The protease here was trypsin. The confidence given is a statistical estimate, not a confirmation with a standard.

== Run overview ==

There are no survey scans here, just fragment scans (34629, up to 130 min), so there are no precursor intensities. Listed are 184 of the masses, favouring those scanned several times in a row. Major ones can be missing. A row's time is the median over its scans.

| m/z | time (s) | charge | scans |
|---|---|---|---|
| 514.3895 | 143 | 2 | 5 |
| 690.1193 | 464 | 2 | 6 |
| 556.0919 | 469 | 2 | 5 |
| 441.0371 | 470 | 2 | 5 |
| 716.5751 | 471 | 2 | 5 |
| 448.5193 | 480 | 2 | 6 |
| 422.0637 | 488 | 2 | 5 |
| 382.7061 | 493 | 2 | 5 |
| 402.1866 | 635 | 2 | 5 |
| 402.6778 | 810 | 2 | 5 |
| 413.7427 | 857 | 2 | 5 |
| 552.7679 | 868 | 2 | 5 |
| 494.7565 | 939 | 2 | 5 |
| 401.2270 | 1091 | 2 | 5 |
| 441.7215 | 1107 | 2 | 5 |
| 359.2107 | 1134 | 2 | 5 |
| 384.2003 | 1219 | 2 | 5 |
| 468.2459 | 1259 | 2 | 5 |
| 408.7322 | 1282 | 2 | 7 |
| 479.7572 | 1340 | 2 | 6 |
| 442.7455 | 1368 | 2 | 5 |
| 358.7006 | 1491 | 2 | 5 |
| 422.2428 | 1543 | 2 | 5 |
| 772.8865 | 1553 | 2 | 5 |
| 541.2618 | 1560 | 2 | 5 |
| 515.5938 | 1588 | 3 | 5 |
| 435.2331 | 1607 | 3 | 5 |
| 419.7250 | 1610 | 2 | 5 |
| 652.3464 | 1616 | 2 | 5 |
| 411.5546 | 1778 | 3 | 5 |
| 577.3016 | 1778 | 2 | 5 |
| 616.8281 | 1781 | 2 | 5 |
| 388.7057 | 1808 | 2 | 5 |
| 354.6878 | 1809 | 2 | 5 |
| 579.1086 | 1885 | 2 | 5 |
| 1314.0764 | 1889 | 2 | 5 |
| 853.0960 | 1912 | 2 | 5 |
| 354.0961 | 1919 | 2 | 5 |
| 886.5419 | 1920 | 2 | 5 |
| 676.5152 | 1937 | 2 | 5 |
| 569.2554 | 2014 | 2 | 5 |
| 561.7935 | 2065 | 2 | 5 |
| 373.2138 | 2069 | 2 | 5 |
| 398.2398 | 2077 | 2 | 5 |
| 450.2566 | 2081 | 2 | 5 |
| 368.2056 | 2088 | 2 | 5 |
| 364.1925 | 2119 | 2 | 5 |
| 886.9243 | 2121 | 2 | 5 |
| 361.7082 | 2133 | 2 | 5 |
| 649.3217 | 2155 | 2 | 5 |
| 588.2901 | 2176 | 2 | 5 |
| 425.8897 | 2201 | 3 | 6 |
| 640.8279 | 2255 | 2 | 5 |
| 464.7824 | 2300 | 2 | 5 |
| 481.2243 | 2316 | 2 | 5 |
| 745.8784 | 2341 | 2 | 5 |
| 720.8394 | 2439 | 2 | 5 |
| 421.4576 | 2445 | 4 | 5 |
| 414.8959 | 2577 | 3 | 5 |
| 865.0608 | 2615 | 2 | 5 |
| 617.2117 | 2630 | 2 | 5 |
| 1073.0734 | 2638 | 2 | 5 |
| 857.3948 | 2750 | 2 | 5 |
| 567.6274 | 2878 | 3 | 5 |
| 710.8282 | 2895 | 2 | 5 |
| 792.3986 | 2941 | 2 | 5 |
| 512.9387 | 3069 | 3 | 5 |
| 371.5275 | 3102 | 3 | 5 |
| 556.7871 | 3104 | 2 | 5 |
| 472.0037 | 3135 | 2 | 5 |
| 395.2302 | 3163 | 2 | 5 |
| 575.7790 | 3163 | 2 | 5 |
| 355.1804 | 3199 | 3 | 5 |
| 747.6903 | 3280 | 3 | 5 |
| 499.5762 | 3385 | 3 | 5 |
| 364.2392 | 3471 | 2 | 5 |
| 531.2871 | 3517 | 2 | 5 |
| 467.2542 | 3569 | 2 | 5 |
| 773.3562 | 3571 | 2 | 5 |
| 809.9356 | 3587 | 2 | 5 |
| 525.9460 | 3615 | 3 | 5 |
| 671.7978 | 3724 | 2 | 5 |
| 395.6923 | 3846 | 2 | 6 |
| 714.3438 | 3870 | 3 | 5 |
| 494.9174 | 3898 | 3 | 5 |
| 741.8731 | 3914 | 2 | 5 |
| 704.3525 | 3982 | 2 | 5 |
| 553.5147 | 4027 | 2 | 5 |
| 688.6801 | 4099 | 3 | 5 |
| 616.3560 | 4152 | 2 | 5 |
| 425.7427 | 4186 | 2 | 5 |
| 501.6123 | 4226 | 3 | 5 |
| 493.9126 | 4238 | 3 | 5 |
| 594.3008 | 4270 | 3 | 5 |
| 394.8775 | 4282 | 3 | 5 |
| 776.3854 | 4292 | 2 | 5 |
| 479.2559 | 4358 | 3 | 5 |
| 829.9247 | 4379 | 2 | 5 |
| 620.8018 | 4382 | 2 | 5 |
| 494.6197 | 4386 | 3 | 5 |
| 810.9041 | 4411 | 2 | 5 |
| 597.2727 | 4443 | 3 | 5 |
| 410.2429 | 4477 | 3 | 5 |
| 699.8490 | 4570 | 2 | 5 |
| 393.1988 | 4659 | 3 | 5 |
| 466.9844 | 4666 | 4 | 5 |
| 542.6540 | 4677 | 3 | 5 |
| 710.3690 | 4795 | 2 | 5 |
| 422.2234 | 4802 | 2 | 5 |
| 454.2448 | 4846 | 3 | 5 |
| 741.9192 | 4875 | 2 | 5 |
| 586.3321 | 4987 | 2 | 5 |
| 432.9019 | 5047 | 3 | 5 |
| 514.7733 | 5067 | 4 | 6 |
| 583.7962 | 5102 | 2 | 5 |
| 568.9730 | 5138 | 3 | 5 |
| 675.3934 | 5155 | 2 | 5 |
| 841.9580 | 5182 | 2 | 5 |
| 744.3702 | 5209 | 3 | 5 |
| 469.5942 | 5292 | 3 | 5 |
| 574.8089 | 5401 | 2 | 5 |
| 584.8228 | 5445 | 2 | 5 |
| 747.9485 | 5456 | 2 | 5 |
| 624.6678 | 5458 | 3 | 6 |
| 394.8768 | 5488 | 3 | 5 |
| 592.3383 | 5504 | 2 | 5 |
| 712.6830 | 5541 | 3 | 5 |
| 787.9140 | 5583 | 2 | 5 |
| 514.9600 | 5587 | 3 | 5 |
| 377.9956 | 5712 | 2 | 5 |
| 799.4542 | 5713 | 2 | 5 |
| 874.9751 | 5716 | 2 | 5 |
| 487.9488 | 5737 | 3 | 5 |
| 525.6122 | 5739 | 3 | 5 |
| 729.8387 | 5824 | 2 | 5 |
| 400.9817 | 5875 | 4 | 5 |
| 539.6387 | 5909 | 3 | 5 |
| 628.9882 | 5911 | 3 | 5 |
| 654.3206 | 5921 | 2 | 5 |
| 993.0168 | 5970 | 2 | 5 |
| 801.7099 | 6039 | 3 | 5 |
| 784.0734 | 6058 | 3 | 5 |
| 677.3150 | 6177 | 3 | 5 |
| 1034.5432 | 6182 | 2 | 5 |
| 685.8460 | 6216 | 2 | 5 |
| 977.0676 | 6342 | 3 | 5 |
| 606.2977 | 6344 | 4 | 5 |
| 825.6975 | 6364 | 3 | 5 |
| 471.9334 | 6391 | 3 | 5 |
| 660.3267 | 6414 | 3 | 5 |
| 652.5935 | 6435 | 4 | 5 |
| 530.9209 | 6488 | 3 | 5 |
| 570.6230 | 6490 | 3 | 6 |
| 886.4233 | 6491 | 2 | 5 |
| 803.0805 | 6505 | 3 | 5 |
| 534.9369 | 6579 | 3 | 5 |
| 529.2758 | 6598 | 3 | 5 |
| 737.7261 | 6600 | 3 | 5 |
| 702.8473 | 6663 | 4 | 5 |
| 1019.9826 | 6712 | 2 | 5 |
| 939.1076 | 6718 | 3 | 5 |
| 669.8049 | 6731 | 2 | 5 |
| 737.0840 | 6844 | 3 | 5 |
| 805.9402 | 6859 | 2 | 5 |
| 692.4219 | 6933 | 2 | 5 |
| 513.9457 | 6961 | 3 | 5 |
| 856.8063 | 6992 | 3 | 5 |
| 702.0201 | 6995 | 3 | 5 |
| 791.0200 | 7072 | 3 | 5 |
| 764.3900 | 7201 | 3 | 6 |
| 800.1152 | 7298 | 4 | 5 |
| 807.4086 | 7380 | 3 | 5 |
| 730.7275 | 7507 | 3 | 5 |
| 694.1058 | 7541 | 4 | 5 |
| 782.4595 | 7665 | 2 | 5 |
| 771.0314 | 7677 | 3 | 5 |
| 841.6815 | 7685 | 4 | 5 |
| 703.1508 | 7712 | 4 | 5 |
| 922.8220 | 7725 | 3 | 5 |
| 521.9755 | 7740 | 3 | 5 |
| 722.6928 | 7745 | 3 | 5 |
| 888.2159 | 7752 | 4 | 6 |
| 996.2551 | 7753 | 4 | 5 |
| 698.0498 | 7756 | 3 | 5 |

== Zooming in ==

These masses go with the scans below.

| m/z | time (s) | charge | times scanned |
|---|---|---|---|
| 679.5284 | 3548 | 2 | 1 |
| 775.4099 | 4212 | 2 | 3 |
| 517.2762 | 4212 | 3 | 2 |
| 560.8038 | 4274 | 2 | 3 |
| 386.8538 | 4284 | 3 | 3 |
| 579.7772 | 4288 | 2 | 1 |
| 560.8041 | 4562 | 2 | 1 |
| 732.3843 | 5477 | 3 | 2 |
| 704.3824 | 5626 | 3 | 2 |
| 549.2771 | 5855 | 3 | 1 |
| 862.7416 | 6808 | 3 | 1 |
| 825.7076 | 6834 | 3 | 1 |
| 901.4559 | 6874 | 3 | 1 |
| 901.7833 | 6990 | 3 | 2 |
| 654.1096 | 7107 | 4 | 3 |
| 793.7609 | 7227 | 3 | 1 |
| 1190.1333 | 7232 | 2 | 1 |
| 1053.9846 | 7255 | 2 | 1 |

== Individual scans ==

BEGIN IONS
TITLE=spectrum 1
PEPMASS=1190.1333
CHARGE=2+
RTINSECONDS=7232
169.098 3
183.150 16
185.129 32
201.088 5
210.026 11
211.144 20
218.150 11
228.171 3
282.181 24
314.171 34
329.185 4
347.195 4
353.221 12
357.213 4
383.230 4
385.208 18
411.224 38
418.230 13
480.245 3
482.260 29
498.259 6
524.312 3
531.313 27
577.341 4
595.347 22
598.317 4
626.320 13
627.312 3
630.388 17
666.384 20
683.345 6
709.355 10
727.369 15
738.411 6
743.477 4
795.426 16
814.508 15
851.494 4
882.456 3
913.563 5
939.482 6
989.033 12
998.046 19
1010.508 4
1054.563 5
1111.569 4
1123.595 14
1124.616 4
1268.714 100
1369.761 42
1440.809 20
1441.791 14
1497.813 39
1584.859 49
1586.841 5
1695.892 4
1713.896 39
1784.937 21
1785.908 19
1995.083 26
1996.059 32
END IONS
Plausible peptides: {"ALEAPLAESGATPEEVALVLAEAK": "very strong, 99%"}
Interpreted peaks: 1268.714 y12 | 1584.859 y16 | 1369.761 y13 | 1497.813 y15 | 1713.896 y17 | 411.224 int(LEAP) | 314.171 b3 | 185.129 b2 | 482.260 b5 | 531.313 y5 | 1995.083 y20 | 282.181 int(APL) | 595.347 b6 | 1784.937 y18 | 1440.809 y14 | 666.384 b7 | 211.144 int(PL) | 998.046 y20^2 | 385.208 b4 | 630.388 y6 | 795.426 b8 | 183.150 int(PL-CO) | 814.508 y8 | 418.230 y4 | 353.221 int(APLA) | 989.033 y20-H2O^2 | 218.150 y2 | 498.259 int(PLAES) | 939.482 b10 | 201.088 int(EA) | 913.563 y9 | 1695.892 y17-H2O | 1111.569 b12 | 1010.508 b11 | 743.477 y7 | 347.195 y3 | 357.213 a4 | 577.341 b6-H2O | 329.185 y3-H2O | 882.456 b9 | 169.098 int(AP)

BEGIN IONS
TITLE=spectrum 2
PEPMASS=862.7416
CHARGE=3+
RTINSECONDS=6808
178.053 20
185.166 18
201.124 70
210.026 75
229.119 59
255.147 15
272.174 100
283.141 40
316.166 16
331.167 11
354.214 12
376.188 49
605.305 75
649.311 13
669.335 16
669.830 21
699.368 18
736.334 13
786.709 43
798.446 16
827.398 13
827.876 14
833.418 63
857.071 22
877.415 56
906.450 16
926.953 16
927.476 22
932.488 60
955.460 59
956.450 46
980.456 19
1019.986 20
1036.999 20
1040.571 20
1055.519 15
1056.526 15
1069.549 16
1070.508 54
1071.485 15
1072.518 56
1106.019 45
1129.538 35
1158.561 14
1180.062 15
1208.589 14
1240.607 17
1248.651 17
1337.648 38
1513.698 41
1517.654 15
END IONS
Plausible peptides: {"DLFATEGVHTQAC[+57.0215]SHVLDGFEPR": "very strong, 99%"}
Interpreted peaks: 272.174 y2 | 605.305 y5 | 201.124 a2 | 833.418 b8 | 932.488 y8 | 955.460 y17^2 | 229.119 b2 | 877.415 b16^2 | 1070.508 y19^2 | 376.188 b3 | 1106.019 y20^2 | 786.709 y21^3 | 857.071 precursor-NH3^3 | 1019.986 b19^2 | 1069.549 y9 | 926.953 y16^2 | 1517.654 b14 | 255.147 y2-NH3 | 827.876 b15^2

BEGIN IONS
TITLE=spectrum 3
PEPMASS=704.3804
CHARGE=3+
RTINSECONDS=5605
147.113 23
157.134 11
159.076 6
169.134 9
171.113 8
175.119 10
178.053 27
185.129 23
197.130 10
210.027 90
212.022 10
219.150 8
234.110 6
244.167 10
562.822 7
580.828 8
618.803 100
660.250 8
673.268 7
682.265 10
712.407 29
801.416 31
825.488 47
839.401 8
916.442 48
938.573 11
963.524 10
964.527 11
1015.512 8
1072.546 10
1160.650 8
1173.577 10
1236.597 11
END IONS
Plausible peptides: {"KAGIVAGDIITGVDGQDVASPK": "strong, 90%"}
Interpreted peaks: 916.442 y9 | 825.488 b9 | 801.416 y8 | 712.407 b8 | 147.113 y1 | 938.573 b10 | 244.167 y2 | 1173.577 y12 | 1015.512 y10

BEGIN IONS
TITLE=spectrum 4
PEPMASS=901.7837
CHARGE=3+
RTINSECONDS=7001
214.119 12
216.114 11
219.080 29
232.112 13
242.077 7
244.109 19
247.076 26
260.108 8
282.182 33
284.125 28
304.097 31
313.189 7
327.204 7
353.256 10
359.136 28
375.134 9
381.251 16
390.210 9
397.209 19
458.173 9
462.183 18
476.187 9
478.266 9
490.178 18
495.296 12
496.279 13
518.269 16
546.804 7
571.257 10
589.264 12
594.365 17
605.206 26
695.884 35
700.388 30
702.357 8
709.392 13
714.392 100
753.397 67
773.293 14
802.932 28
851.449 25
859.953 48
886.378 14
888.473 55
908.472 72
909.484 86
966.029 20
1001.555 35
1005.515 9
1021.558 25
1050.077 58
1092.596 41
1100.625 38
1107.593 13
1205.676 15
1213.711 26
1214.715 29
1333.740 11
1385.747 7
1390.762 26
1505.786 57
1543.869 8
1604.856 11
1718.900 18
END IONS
Plausible peptides: {"DMGWDPAIVNVN[+0.9840]GGAIAIGHPVGASGAR": "very strong, 99%"}
Interpreted peaks: 714.392 y8 | 909.484 y20^2 | 908.472 y10 | 753.397 y17^2 | 1050.077 y23^2 | 1505.786 y17 | 859.953 y19^2 | 1092.596 y12 | 1001.555 y22^2 | 695.884 y16^2 | 282.182 int(PAI) | 304.097 b3 | 219.080 a2 | 802.932 y18^2 | 359.136 int(GWD) | 284.125 int(DPA) | 1390.762 y16 | 605.206 b5 | 247.076 b2 | 851.449 y9 | 1021.558 y11 | 966.029 y21^2 | 244.109 int(GW) | 397.209 int(DPAI) | 490.178 b4 | 1718.900 y19 | 462.183 a4 | 594.365 int(PAIVNV) | 518.269 y6 | 381.251 int(PAIV) | 1205.676 y13 | 886.378 b8 | 773.293 b7 | 1107.593 y24^2 | 214.119 int(VN) | 495.296 int(PAIVN) | 216.114 int(GW-CO) | 1604.856 y18 | 1333.740 y15 | 390.210 y4 | 546.804 y12^2 | 313.189 int(VNV) | 327.204 int(IVN)

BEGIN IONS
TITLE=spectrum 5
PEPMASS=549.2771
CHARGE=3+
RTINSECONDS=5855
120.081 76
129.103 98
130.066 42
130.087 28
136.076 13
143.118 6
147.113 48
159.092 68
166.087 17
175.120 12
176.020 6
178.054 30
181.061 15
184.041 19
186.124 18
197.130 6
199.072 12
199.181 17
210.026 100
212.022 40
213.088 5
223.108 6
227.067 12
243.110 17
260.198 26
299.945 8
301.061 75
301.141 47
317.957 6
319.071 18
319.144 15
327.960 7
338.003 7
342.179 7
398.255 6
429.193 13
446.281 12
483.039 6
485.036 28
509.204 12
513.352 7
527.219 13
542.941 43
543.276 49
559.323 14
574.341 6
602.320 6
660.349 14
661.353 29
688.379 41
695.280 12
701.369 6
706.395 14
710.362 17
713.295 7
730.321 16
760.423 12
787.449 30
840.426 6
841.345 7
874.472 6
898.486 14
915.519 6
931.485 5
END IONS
Plausible peptides: {"QDDGKWQVNQWLK via the M+1 peak": "very strong, 99%"}
Interpreted peaks: 129.103 y1-H2O | 159.092 imm(W) | 543.276 precursor-NH3^3 | 147.113 y1 | 542.941 precursor-H2O^3 | 688.379 y5 | 787.449 y6 | 130.087 y1-NH3 | 260.198 y2 | 730.321 b6 | 898.486 y7-NH3 | 527.219 b5-NH3 | 429.193 int(NQW) | 227.067 b2-NH3 | 446.281 y3 | 841.345 b7-NH3 | 342.179 int(QVN) | 713.295 b6-NH3 | 701.369 y11^2 | 915.519 y7 | 574.341 y4

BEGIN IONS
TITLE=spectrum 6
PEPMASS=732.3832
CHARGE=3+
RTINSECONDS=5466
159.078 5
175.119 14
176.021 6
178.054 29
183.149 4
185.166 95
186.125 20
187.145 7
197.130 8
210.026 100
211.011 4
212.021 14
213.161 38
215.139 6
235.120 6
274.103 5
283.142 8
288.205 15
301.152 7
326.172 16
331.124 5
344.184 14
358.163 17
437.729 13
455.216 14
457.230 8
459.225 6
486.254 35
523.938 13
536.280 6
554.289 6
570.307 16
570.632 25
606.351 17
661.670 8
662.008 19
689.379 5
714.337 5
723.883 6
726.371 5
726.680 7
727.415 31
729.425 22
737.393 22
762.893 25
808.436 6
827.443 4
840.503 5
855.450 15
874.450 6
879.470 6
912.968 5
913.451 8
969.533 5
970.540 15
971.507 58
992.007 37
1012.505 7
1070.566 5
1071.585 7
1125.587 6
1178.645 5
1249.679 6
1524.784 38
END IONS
Plausible peptides: {"LVSADGKPIEEVPHM[+15.9949]GISATK": "very weak, 30%"}
Interpreted peaks: 185.166 a2 | 1524.784 y14 | 213.161 b2 | 992.007 y19^2 | 486.254 b5 | 762.893 y14^2 | 358.163 int(EEV) | 326.172 int(EVP) | 570.307 b11^2 | 855.450 y16^2 | 455.216 int(EEVP) | 661.670 y19^3 | 301.152 int(DGK) | 274.103 int(SAD) | 912.968 y17^2 | 331.124 int(SADG) | 726.371 precursor-H2O^3

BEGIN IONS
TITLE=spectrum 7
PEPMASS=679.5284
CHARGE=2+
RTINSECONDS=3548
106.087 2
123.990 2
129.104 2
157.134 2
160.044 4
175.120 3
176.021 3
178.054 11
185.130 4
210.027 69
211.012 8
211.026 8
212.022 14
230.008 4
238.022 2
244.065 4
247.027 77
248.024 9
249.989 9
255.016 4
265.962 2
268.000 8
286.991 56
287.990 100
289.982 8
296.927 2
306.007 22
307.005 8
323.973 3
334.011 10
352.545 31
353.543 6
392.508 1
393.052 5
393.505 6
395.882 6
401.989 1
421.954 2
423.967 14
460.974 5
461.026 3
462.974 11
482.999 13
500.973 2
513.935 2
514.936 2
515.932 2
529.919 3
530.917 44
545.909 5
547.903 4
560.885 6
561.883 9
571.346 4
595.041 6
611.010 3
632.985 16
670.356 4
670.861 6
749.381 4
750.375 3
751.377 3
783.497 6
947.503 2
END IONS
Plausible peptides: unknown

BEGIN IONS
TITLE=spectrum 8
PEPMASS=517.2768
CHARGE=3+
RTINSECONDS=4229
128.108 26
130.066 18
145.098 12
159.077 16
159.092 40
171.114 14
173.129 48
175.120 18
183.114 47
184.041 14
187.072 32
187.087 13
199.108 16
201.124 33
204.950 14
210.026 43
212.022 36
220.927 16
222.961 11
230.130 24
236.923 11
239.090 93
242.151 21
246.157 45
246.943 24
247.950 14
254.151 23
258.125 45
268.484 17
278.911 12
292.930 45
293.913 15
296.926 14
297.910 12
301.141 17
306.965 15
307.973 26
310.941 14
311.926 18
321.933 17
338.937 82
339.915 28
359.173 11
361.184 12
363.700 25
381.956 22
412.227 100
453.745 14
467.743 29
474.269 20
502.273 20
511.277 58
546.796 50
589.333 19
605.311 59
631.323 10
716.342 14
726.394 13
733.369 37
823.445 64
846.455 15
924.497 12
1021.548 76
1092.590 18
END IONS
Plausible peptides: {"VTAWAPTPHETIAR": "very strong, 99%"}
Interpreted peaks: 412.227 y7^2 | 1021.548 y9 | 823.445 y7 | 511.277 y9^2 | 546.796 y10^2 | 173.129 a2 | 183.114 b2-H2O | 246.157 y2 | 258.125 int(AW) | 159.092 imm(W) | 201.124 b2 | 363.700 y6^2 | 230.130 int(AW-CO) | 254.151 b3-H2O | 502.273 y9-H2O^2 | 589.333 y5 | 1092.590 y10 | 175.120 y1 | 199.108 int(PT) | 453.745 y8-H2O^2 | 171.114 int(PT-CO) | 726.394 y6 | 924.497 y8 | 359.173 int(TAW) | 631.323 y11-NH3^2

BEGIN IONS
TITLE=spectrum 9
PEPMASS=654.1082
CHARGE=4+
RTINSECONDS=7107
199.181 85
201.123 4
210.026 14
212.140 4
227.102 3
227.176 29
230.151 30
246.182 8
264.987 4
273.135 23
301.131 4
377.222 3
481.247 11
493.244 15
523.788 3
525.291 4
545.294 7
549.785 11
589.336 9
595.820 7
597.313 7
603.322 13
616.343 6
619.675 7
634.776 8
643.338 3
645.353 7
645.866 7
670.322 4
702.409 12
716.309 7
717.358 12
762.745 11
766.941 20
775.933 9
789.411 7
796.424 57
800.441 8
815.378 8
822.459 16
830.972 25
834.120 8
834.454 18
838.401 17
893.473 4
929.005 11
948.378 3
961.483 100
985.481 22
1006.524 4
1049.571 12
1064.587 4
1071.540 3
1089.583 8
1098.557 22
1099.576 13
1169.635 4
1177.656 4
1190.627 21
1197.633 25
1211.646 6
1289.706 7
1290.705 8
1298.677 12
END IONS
Plausible peptides: {"LLTGERPEPAFLVTKPFNPEMVK": "very strong, 99%"}
Interpreted peaks: 961.483 y8 | 199.181 a2 | 796.424 y21^3 | 230.151 int(TK) | 227.176 b2 | 1190.627 y10 | 834.454 y22^3 isotope | 603.322 y5 | 717.358 y6 | 481.247 y8^2 | 762.745 y20^3 | 1089.583 y9 | 834.120 y22^3 | 1290.705 y11 isotope | 246.182 y2 | 545.294 y9^2 | 716.309 int(PFNPEM) | 595.820 y10^2 | 645.353 y11^2 | 1289.706 y11 | 1211.646 b11 | 201.123 int(VT) | 1064.587 b10 | 212.140 int(TK-H2O) | 523.788 b10-H2O^2 | 227.102 int(PE) | 377.222 y3

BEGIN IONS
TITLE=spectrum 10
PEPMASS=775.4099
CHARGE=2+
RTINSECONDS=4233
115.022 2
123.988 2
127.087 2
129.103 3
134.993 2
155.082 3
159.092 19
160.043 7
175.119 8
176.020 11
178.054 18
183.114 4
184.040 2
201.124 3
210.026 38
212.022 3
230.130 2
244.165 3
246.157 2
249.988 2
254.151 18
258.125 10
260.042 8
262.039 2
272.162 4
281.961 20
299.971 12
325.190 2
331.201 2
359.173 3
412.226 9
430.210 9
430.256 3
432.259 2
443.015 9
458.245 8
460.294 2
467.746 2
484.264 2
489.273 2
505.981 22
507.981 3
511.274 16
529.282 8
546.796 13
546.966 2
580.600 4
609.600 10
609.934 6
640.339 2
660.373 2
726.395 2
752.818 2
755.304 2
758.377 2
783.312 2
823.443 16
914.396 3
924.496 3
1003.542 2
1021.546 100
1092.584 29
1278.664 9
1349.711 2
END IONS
Same neutral mass as scan 8, in a different charge state and at about the same time. The peaks in common include scan 8's y6, y7, y7^2, y8, y9, y9^2, y10 and y10^2.
Plausible peptides: {"VTAWAPTPHETIAR": "very strong, 99%"}
Interpreted peaks: 1021.546 y9 | 1092.584 y10 | 159.092 imm(W) | 254.151 b3-H2O | 511.274 y9^2 | 823.443 y7 | 546.796 y10^2 | 258.125 int(AW) | 412.226 y7^2 | 1278.664 y11 | 430.210 int(TAWA) | 529.282 b5 | 175.119 y1 | 458.245 b4 | 272.162 b3 | 183.114 b2-H2O | 244.165 a3 | 359.173 int(TAW) | 924.496 y8 | 201.124 b2 | 1349.711 y12 | 1003.542 y9-H2O | 230.130 int(AW-CO) | 726.395 y6 | 460.294 y4 | 246.157 y2

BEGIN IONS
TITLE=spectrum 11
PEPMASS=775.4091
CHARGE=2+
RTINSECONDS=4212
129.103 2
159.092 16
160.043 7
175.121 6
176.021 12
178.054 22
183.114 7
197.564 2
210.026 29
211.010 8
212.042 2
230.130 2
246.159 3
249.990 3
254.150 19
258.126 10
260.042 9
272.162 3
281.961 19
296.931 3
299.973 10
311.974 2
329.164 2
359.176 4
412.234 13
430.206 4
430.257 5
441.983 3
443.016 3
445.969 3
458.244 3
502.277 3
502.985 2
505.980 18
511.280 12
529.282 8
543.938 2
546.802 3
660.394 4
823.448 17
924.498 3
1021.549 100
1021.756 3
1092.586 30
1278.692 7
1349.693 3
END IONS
The same precursor as scan 10 and at about the same time. Shared peaks include that scan's y2, y7, y7^2, y8, y9, y9^2, y10 and y10^2.
Plausible peptides: {"VTAWAPTPHETIAR": "very strong, 99%"}
Interpreted peaks: 1021.549 y9 | 1092.586 y10 | 254.150 b3-H2O | 823.448 y7 | 159.092 imm(W) | 412.234 y7^2 | 511.280 y9^2 | 258.126 int(AW) | 529.282 b5 | 183.114 b2-H2O | 175.121 y1 | 359.176 int(TAW) | 458.244 b4 | 502.277 y9-H2O^2 | 272.162 b3 | 546.802 y10^2 | 246.159 y2 | 924.498 y8 | 230.130 int(AW-CO) | 329.164 int(AWA)

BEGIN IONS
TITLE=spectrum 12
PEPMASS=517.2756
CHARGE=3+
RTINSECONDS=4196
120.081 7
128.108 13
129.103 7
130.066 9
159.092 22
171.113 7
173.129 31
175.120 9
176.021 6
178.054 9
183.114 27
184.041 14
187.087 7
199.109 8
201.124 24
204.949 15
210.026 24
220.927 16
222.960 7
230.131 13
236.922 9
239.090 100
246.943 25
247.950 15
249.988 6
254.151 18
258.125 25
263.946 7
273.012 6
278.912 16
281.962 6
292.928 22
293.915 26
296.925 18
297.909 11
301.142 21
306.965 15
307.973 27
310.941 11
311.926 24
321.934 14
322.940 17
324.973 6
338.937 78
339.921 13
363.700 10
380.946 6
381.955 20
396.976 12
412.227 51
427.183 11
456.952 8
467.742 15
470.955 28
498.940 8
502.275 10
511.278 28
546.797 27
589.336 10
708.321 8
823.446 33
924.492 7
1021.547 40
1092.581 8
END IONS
Same neutral mass as scan 10, in a different charge state. Shared peaks include that scan's y1, y7, y7^2, y8, y9, y9^2, y10 and y10^2.
Plausible peptides: {"VTAWAPTPHETIAR": "very strong, 99%"}
Interpreted peaks: 412.227 y7^2 | 1021.547 y9 | 823.446 y7 | 173.129 a2 | 511.278 y9^2 | 546.797 y10^2 | 183.114 b2-H2O | 201.124 b2 | 159.092 imm(W) | 254.151 b3-H2O | 363.700 y6^2 | 502.275 y9-H2O^2 | 589.336 y5 | 175.120 y1 | 1092.581 y10 | 924.492 y8

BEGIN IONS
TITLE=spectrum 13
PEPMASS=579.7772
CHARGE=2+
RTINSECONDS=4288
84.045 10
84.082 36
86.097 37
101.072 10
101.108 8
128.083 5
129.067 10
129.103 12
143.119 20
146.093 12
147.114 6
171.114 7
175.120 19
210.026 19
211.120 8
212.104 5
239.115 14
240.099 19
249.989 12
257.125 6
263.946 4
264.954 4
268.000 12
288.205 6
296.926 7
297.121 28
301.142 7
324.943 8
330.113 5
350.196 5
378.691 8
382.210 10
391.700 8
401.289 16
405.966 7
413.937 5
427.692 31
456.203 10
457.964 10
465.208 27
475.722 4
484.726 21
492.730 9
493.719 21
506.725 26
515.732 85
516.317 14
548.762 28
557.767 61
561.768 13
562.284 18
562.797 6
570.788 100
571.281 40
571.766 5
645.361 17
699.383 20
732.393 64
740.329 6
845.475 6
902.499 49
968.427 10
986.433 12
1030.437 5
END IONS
Plausible peptides: no reliable match

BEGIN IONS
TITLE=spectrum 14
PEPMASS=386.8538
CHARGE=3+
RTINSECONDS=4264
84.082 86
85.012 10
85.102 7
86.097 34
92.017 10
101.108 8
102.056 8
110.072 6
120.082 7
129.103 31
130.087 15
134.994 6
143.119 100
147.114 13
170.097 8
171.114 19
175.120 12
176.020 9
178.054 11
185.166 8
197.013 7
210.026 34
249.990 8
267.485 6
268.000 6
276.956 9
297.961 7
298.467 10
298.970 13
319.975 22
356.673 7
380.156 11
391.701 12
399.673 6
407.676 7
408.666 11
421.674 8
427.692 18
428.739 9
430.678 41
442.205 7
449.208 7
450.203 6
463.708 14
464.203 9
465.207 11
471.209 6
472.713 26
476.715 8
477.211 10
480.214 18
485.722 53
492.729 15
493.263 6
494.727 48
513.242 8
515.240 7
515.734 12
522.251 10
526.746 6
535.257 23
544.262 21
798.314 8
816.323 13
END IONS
Plausible peptides: unidentified

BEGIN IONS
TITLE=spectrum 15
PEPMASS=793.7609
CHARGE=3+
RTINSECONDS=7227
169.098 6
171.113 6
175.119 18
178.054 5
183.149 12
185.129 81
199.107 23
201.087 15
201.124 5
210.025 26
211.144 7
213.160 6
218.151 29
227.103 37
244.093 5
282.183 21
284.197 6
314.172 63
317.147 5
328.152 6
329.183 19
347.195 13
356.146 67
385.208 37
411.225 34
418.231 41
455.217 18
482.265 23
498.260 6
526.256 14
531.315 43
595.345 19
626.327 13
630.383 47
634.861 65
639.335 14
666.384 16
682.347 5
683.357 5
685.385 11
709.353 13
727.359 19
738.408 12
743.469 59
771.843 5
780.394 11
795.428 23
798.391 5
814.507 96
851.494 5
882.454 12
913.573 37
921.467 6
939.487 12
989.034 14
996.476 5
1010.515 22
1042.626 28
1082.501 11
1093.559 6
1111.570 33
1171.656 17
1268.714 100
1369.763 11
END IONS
Same neutral mass as scan 1, in a different charge state and at about the same time. Shared peaks include scan 1's y4, y5, y6, y7, y8, y9, y12 and y13.
Plausible peptides: {"ALEAPLAESGATPEEVALVLAEAK": "very strong, 99%"}
Interpreted peaks: 1268.714 y12 | 814.507 y8 | 185.129 b2 | 356.146 int(PEE) | 634.861 y12^2 | 314.172 b3 | 743.469 y7 | 630.383 y6 | 531.315 y5 | 418.231 y4 | 913.573 y9 | 385.208 b4 | 227.103 int(PE) | 411.225 int(LEAP) | 1111.570 b12 | 218.151 y2 | 1042.626 y10 | 482.265 b5 | 199.107 int(TP) | 795.428 b8 | 1010.515 b11 | 282.183 int(APL) | 595.345 b6 | 329.183 y3-H2O | 455.217 int(PEEV) | 1171.656 y11 | 666.384 b7 | 201.087 int(EA) | 639.335 int(PEEVAL) | 526.256 int(PEEVA) | 989.034 y20-H2O^2 | 347.195 y3 | 939.487 b10 | 882.454 b9 | 183.149 int(PL-CO) | 1369.763 y13 | 685.385 y13^2 | 211.144 int(PL) | 498.260 int(PLAES) | 1093.559 b12-H2O | 171.113 int(VA) | 169.098 int(AP) | 328.152 int(TPE) | 921.467 b10-H2O | 213.160 int(LV) | 284.197 int(VAL) | 201.124 y2-NH3 | 317.147 int(SGAT)

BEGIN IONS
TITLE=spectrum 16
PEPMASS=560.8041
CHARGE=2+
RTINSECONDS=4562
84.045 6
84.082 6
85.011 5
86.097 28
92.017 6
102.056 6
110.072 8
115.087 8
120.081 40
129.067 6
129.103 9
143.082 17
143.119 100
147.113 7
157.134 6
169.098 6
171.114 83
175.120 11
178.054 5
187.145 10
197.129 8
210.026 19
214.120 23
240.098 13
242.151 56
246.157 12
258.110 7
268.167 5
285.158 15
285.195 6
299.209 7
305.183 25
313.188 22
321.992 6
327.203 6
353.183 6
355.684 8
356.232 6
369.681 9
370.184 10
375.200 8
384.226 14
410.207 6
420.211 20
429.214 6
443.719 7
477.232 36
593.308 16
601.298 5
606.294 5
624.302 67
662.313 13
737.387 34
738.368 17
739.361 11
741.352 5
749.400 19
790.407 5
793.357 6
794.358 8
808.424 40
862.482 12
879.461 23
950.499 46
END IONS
Plausible peptides: {"AVAAAIFGDGTK": "very strong, 99%"}
Interpreted peaks: 143.119 a2 | 171.114 b2 | 624.302 y6 | 242.151 b3 | 950.499 y10 | 120.081 imm(F) | 808.424 y8 | 477.232 y5 | 737.387 y7 | 86.097 imm(L/I) | 305.183 y3 | 214.120 int(AAA) | 879.461 y9 | 313.188 b4 | 420.211 y4 | 143.082 int(AA) | 384.226 b5 | 129.103 y1-H2O | 115.087 int(AA-CO) | 147.113 y1 | 356.232 a5 | 285.195 a4 | 327.203 int(AAAI) | 84.082 imm(K-NH3) | 606.294 y6-H2O | 790.407 y8-H2O
Probable second peptide in the scan: TLDRDHFMTADEAR/3 at m/z 559.93, with 175.120 y1 | 246.157 y2 | 375.200 y3 | 601.298 b5 | 662.313 y6 | 793.357 y7

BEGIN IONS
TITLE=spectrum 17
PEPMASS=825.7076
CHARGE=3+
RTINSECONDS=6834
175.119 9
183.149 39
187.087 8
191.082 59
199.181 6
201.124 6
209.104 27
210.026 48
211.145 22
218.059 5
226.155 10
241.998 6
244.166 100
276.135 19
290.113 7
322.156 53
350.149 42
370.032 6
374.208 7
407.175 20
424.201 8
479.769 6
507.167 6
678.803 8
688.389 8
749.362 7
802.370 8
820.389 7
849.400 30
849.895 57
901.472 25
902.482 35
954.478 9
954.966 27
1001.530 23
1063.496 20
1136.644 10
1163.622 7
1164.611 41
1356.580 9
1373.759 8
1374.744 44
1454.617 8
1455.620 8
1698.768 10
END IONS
Plausible peptides: {"YWGC[+57.0215]PIPMIHC[+57.0215]DDC[+57.0215]GVVAVPK via the M+1 peak": "moderate, 70%"}
Interpreted peaks: 244.166 y2 | 849.895 y15^2 isotope | 322.156 a2 | 350.149 b2 | 849.400 y15^2 | 407.175 b3 | 226.155 y2-H2O | 1356.580 y12 | 954.478 y17^2 | 678.803 y12^2

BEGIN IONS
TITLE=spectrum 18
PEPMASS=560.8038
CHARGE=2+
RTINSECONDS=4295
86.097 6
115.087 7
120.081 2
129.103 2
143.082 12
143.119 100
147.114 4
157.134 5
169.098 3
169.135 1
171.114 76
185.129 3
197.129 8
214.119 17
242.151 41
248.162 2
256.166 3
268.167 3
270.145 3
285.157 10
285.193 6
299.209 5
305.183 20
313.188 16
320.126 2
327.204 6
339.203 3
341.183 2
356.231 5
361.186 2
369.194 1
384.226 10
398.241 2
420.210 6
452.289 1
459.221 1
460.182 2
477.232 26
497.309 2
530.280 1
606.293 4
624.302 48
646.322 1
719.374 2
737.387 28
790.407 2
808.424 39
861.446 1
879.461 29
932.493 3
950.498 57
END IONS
Same precursor as scan 16, but 4 min earlier. Shared peaks include that scan's y3, y4, y5, y6, y7, y8, y9 and y10.
Plausible peptides: {"AVAAAIFGDGTK": "very strong, 99%"}
Interpreted peaks: 143.119 a2 | 171.114 b2 | 950.498 y10 | 624.302 y6 | 242.151 b3 | 808.424 y8 | 879.461 y9 | 737.387 y7 | 477.232 y5 | 305.183 y3 | 214.119 int(AAA) | 313.188 b4 | 143.082 int(AA) | 384.226 b5 | 115.087 int(AA-CO) | 86.097 imm(L/I) | 285.193 a4 | 327.204 int(AAAI) | 420.210 y4 | 356.231 a5 | 157.134 int(AI-CO) | 147.114 y1 | 606.293 y6-H2O | 932.493 y10-H2O | 256.166 int(AAI) | 185.129 int(AI) | 320.126 int(FGD) | 248.162 y2 | 120.081 imm(F) | 719.374 y7-H2O | 129.103 y1-H2O | 497.309 b6 | 790.407 y8-H2O | 861.446 y9-H2O | 459.221 y5-H2O | 369.194 y7^2

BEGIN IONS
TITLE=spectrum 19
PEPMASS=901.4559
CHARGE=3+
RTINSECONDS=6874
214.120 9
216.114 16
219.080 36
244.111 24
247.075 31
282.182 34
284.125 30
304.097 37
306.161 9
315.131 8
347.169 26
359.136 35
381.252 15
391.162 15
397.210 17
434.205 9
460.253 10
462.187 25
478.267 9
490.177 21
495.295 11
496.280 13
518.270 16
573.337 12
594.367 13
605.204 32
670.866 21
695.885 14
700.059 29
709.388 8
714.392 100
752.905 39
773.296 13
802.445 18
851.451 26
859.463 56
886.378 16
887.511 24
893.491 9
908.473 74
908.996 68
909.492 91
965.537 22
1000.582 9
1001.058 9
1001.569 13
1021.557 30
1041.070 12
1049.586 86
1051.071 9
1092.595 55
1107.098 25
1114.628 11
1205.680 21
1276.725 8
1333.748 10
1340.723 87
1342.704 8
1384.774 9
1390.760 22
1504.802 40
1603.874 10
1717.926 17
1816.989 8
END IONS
Relative to scan 4, this peptide measures about 0.98 Da lighter. Shared peaks include that scan's y9, y10, y11, y12, y13, y15, y16 and y16^2. Moved by the same mass, divided by the ion's charge: that scan's y17 to 1504.802, y17^2 to 752.905, y18 to 1603.874, y18^2 to 802.445, y19 to 1717.926.
Plausible peptides: {"DMGWDPAIVNVNGGAIAIGHPVGASGAR": "very strong, 99%"}
Interpreted peaks: 714.392 y8 | 909.492 y20^2 isotope | 1049.586 y23^2 | 908.473 y10 | 908.996 y20^2 | 859.463 y19^2 | 1092.595 y12 | 1504.802 y17 | 752.905 y17^2 | 304.097 b3 | 219.080 a2 | 359.136 int(GWD) | 282.182 int(PAI) | 605.204 b5 | 247.075 b2 | 1021.557 y11 | 284.125 int(DPA) | 851.451 y9 | 1107.098 y24^2 | 244.111 int(GW) | 965.537 y21^2 | 1390.760 y16 | 1205.680 y13 | 490.177 b4 | 802.445 y18^2 | 397.210 int(DPAI) | 1717.926 y19 | 518.270 y6 | 216.114 int(GW-CO) | 886.378 b8 | 381.252 int(PAIV) | 695.885 y16^2 | 773.296 b7 | 1001.569 y22^2 isotope | 594.367 int(PAIVNV) | 1041.070 y23-NH3^2 | 495.295 int(PAIVN) | 1603.874 y18 | 1333.748 y15 | 214.120 int(VN) | 1001.058 y22^2 | 1276.725 y14 | 1816.989 y20
Probable second peptide in the scan: FGADAPENLSQVLIGDR/2 at m/z 901.46, with 347.169 y3 | 391.162 b4 | 460.253 y4 | 573.337 y5 | 1000.582 y9 | 1114.628 y10 | 1340.723 y12

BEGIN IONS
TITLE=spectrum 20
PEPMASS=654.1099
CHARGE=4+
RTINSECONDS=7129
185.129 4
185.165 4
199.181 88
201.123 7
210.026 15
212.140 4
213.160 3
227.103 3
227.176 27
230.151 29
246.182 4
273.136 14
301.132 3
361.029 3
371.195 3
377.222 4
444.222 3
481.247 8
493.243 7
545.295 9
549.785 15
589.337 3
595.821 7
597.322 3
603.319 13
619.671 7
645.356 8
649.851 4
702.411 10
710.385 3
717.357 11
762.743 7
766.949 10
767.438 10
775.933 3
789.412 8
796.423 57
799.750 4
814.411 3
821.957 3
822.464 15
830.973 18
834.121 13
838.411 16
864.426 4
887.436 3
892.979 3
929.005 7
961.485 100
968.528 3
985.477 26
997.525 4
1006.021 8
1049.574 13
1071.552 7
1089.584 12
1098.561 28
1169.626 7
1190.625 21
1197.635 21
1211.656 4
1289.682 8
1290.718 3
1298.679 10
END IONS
The same precursor as scan 9 and at about the same time. The peaks in common include scan 9's y9^2, y10, y10^2, y11, y11^2, y20^3, y21^3 and y22^3.
Plausible peptides: {"LLTGERPEPAFLVTKPFNPEMVK": "very strong, 99%"}
Interpreted peaks: 961.485 y8 | 199.181 a2 | 796.423 y21^3 | 230.151 int(TK) | 227.176 b2 | 1190.625 y10 | 603.319 y5 | 834.121 y22^3 | 1089.584 y9 | 717.357 y6 | 767.438 b7 | 545.295 y9^2 | 481.247 y8^2 | 1289.682 y11 | 645.356 y11^2 | 201.123 int(VT) | 1071.552 y9-H2O | 762.743 y20^3 | 595.821 y10^2 | 377.222 y3 | 212.140 int(TK-H2O) | 246.182 y2 | 185.165 int(LV-CO) | 649.851 precursor-NH3^4 | 1211.656 b11 | 997.525 b18-NH3^2 | 864.426 y7 | 227.103 int(PE) | 213.160 int(LV) | 597.322 b11-H2O^2 | 444.222 int(TGER)

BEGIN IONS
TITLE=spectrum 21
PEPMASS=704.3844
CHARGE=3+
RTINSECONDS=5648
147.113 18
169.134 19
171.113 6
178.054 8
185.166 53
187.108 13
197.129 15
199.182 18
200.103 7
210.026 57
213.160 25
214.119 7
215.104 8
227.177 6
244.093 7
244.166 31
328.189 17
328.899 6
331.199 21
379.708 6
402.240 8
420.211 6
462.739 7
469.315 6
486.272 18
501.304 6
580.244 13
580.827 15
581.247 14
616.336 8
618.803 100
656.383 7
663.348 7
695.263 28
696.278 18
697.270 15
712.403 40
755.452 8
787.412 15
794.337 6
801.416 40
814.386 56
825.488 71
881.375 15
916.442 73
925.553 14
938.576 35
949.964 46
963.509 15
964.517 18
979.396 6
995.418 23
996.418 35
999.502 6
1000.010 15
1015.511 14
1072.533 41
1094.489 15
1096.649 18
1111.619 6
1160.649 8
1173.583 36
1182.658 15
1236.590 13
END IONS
The same precursor as scan 3. Recurring here: that scan's b9, b10, y1, y2, y8, y9, y10 and y12.
Plausible peptides: {"KAGIVAGDIITGVDGQDVASPK": "very strong, 99%"}
Interpreted peaks: 916.442 y9 | 825.488 b9 | 1072.533 y11 | 801.416 y8 | 712.403 b8 | 1173.583 y12 | 938.576 b10 | 244.166 y2 | 331.199 y3 | 147.113 y1 | 1096.649 b12 | 1015.511 y10 | 402.240 y4 | 616.336 y6 | 244.093 int(AGD) | 501.304 y5 | 469.315 b5

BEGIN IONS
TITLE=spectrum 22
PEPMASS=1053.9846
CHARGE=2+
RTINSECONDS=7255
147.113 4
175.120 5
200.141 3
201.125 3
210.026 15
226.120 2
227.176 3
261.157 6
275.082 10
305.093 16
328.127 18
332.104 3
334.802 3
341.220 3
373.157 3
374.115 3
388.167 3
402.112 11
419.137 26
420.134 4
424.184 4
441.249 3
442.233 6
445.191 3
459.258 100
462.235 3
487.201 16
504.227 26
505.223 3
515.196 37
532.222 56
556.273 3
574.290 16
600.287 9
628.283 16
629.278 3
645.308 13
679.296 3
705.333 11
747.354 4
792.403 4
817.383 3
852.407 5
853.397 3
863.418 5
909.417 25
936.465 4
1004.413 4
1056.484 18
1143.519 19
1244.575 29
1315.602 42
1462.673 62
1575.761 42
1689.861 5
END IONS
Plausible peptides: {"SGC[+57.0215]NIIFATSFGFMDPTNK": "very strong, 99%"}
Interpreted peaks: 459.258 y4 | 1462.673 y13 | 532.222 b5 | 1575.761 y14 | 1315.602 y12 | 515.196 b5-NH3 | 1244.575 y11 | 504.227 a5 | 419.137 b4 | 909.417 y8 | 1143.519 y10 | 1056.484 y9 | 305.093 b3 | 574.290 y5 | 628.283 b6-NH3 | 645.308 b6 | 402.112 b4-NH3 | 705.333 y6 | 275.082 int(C[+57.0215]N) | 442.233 y4-NH3 | 261.157 y2 | 863.418 b8 | 852.407 y7 | 147.113 y1 | 332.104 int(GC[+57.0215]N) | 445.191 int(GC[+57.0215]NI) | 441.249 y4-H2O | 341.220 int(NII) | 227.176 int(II) | 556.273 y5-H2O | 388.167 int(C[+57.0215]NI)

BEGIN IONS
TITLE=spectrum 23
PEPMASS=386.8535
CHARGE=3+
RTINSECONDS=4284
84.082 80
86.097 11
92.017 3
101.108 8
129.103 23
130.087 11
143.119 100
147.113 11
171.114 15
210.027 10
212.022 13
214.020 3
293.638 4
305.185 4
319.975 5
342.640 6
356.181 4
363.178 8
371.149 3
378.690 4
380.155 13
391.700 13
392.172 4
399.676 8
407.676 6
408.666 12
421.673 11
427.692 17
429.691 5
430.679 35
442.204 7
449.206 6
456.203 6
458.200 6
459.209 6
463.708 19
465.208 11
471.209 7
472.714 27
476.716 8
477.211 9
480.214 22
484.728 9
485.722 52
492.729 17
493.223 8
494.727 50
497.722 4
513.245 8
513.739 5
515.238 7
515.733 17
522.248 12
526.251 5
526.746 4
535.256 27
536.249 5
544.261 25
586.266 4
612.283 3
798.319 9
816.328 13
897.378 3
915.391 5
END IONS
Plausible peptides: {"AVAAAIFGDGTK and a calcium ion in place of two protons (+37.947 Da), position not fixed by the fragments": "very weak, 25%"}
Interpreted peaks: 143.119 a2 | 84.082 imm(K-NH3) | 485.722 y10-H2O^2 | 494.727 y10^2 | 535.256 y11-H2O^2 | 544.261 y11^2 | 129.103 y1-H2O | 171.114 b2 | 130.087 y1-NH3 | 86.097 imm(L/I) | 147.113 y1 | 101.108 imm(K) | 363.178 y11^3 | 459.209 y9^2 | 305.185 y3

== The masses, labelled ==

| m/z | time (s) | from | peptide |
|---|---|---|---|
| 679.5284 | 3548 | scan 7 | unknown |
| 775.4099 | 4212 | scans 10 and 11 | VTAWAPTPHETIAR |
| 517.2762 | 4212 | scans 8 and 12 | VTAWAPTPHETIAR |
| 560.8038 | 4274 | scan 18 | AVAAAIFGDGTK |
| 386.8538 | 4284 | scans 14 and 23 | AVAAAIFGDGTK, carrying a calcium ion in place of two protons (+37.947 Da) at an undetermined site (only a guess) |
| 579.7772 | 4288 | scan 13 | unknown |
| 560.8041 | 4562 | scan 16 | AVAAAIFGDGTK |
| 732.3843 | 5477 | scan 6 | LVSADGKPIEEVPHM[+15.9949]GISATK (only a guess) |
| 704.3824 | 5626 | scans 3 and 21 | KAGIVAGDIITGVDGQDVASPK |
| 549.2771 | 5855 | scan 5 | QDDGKWQVNQWLK via the M+1 peak |
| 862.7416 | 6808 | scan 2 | DLFATEGVHTQAC[+57.0215]SHVLDGFEPR |
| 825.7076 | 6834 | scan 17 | YWGC[+57.0215]PIPMIHC[+57.0215]DDC[+57.0215]GVVAVPK via the M+1 peak (uncertain) |
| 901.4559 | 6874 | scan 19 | DMGWDPAIVNVNGGAIAIGHPVGASGAR |
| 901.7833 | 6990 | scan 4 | DMGWDPAIVNVN[+0.9840]GGAIAIGHPVGASGAR |
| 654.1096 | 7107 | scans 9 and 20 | LLTGERPEPAFLVTKPFNPEMVK |
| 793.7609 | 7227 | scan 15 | ALEAPLAESGATPEEVALVLAEAK |
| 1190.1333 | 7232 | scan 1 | ALEAPLAESGATPEEVALVLAEAK |
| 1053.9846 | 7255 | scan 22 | SGC[+57.0215]NIIFATSFGFMDPTNK |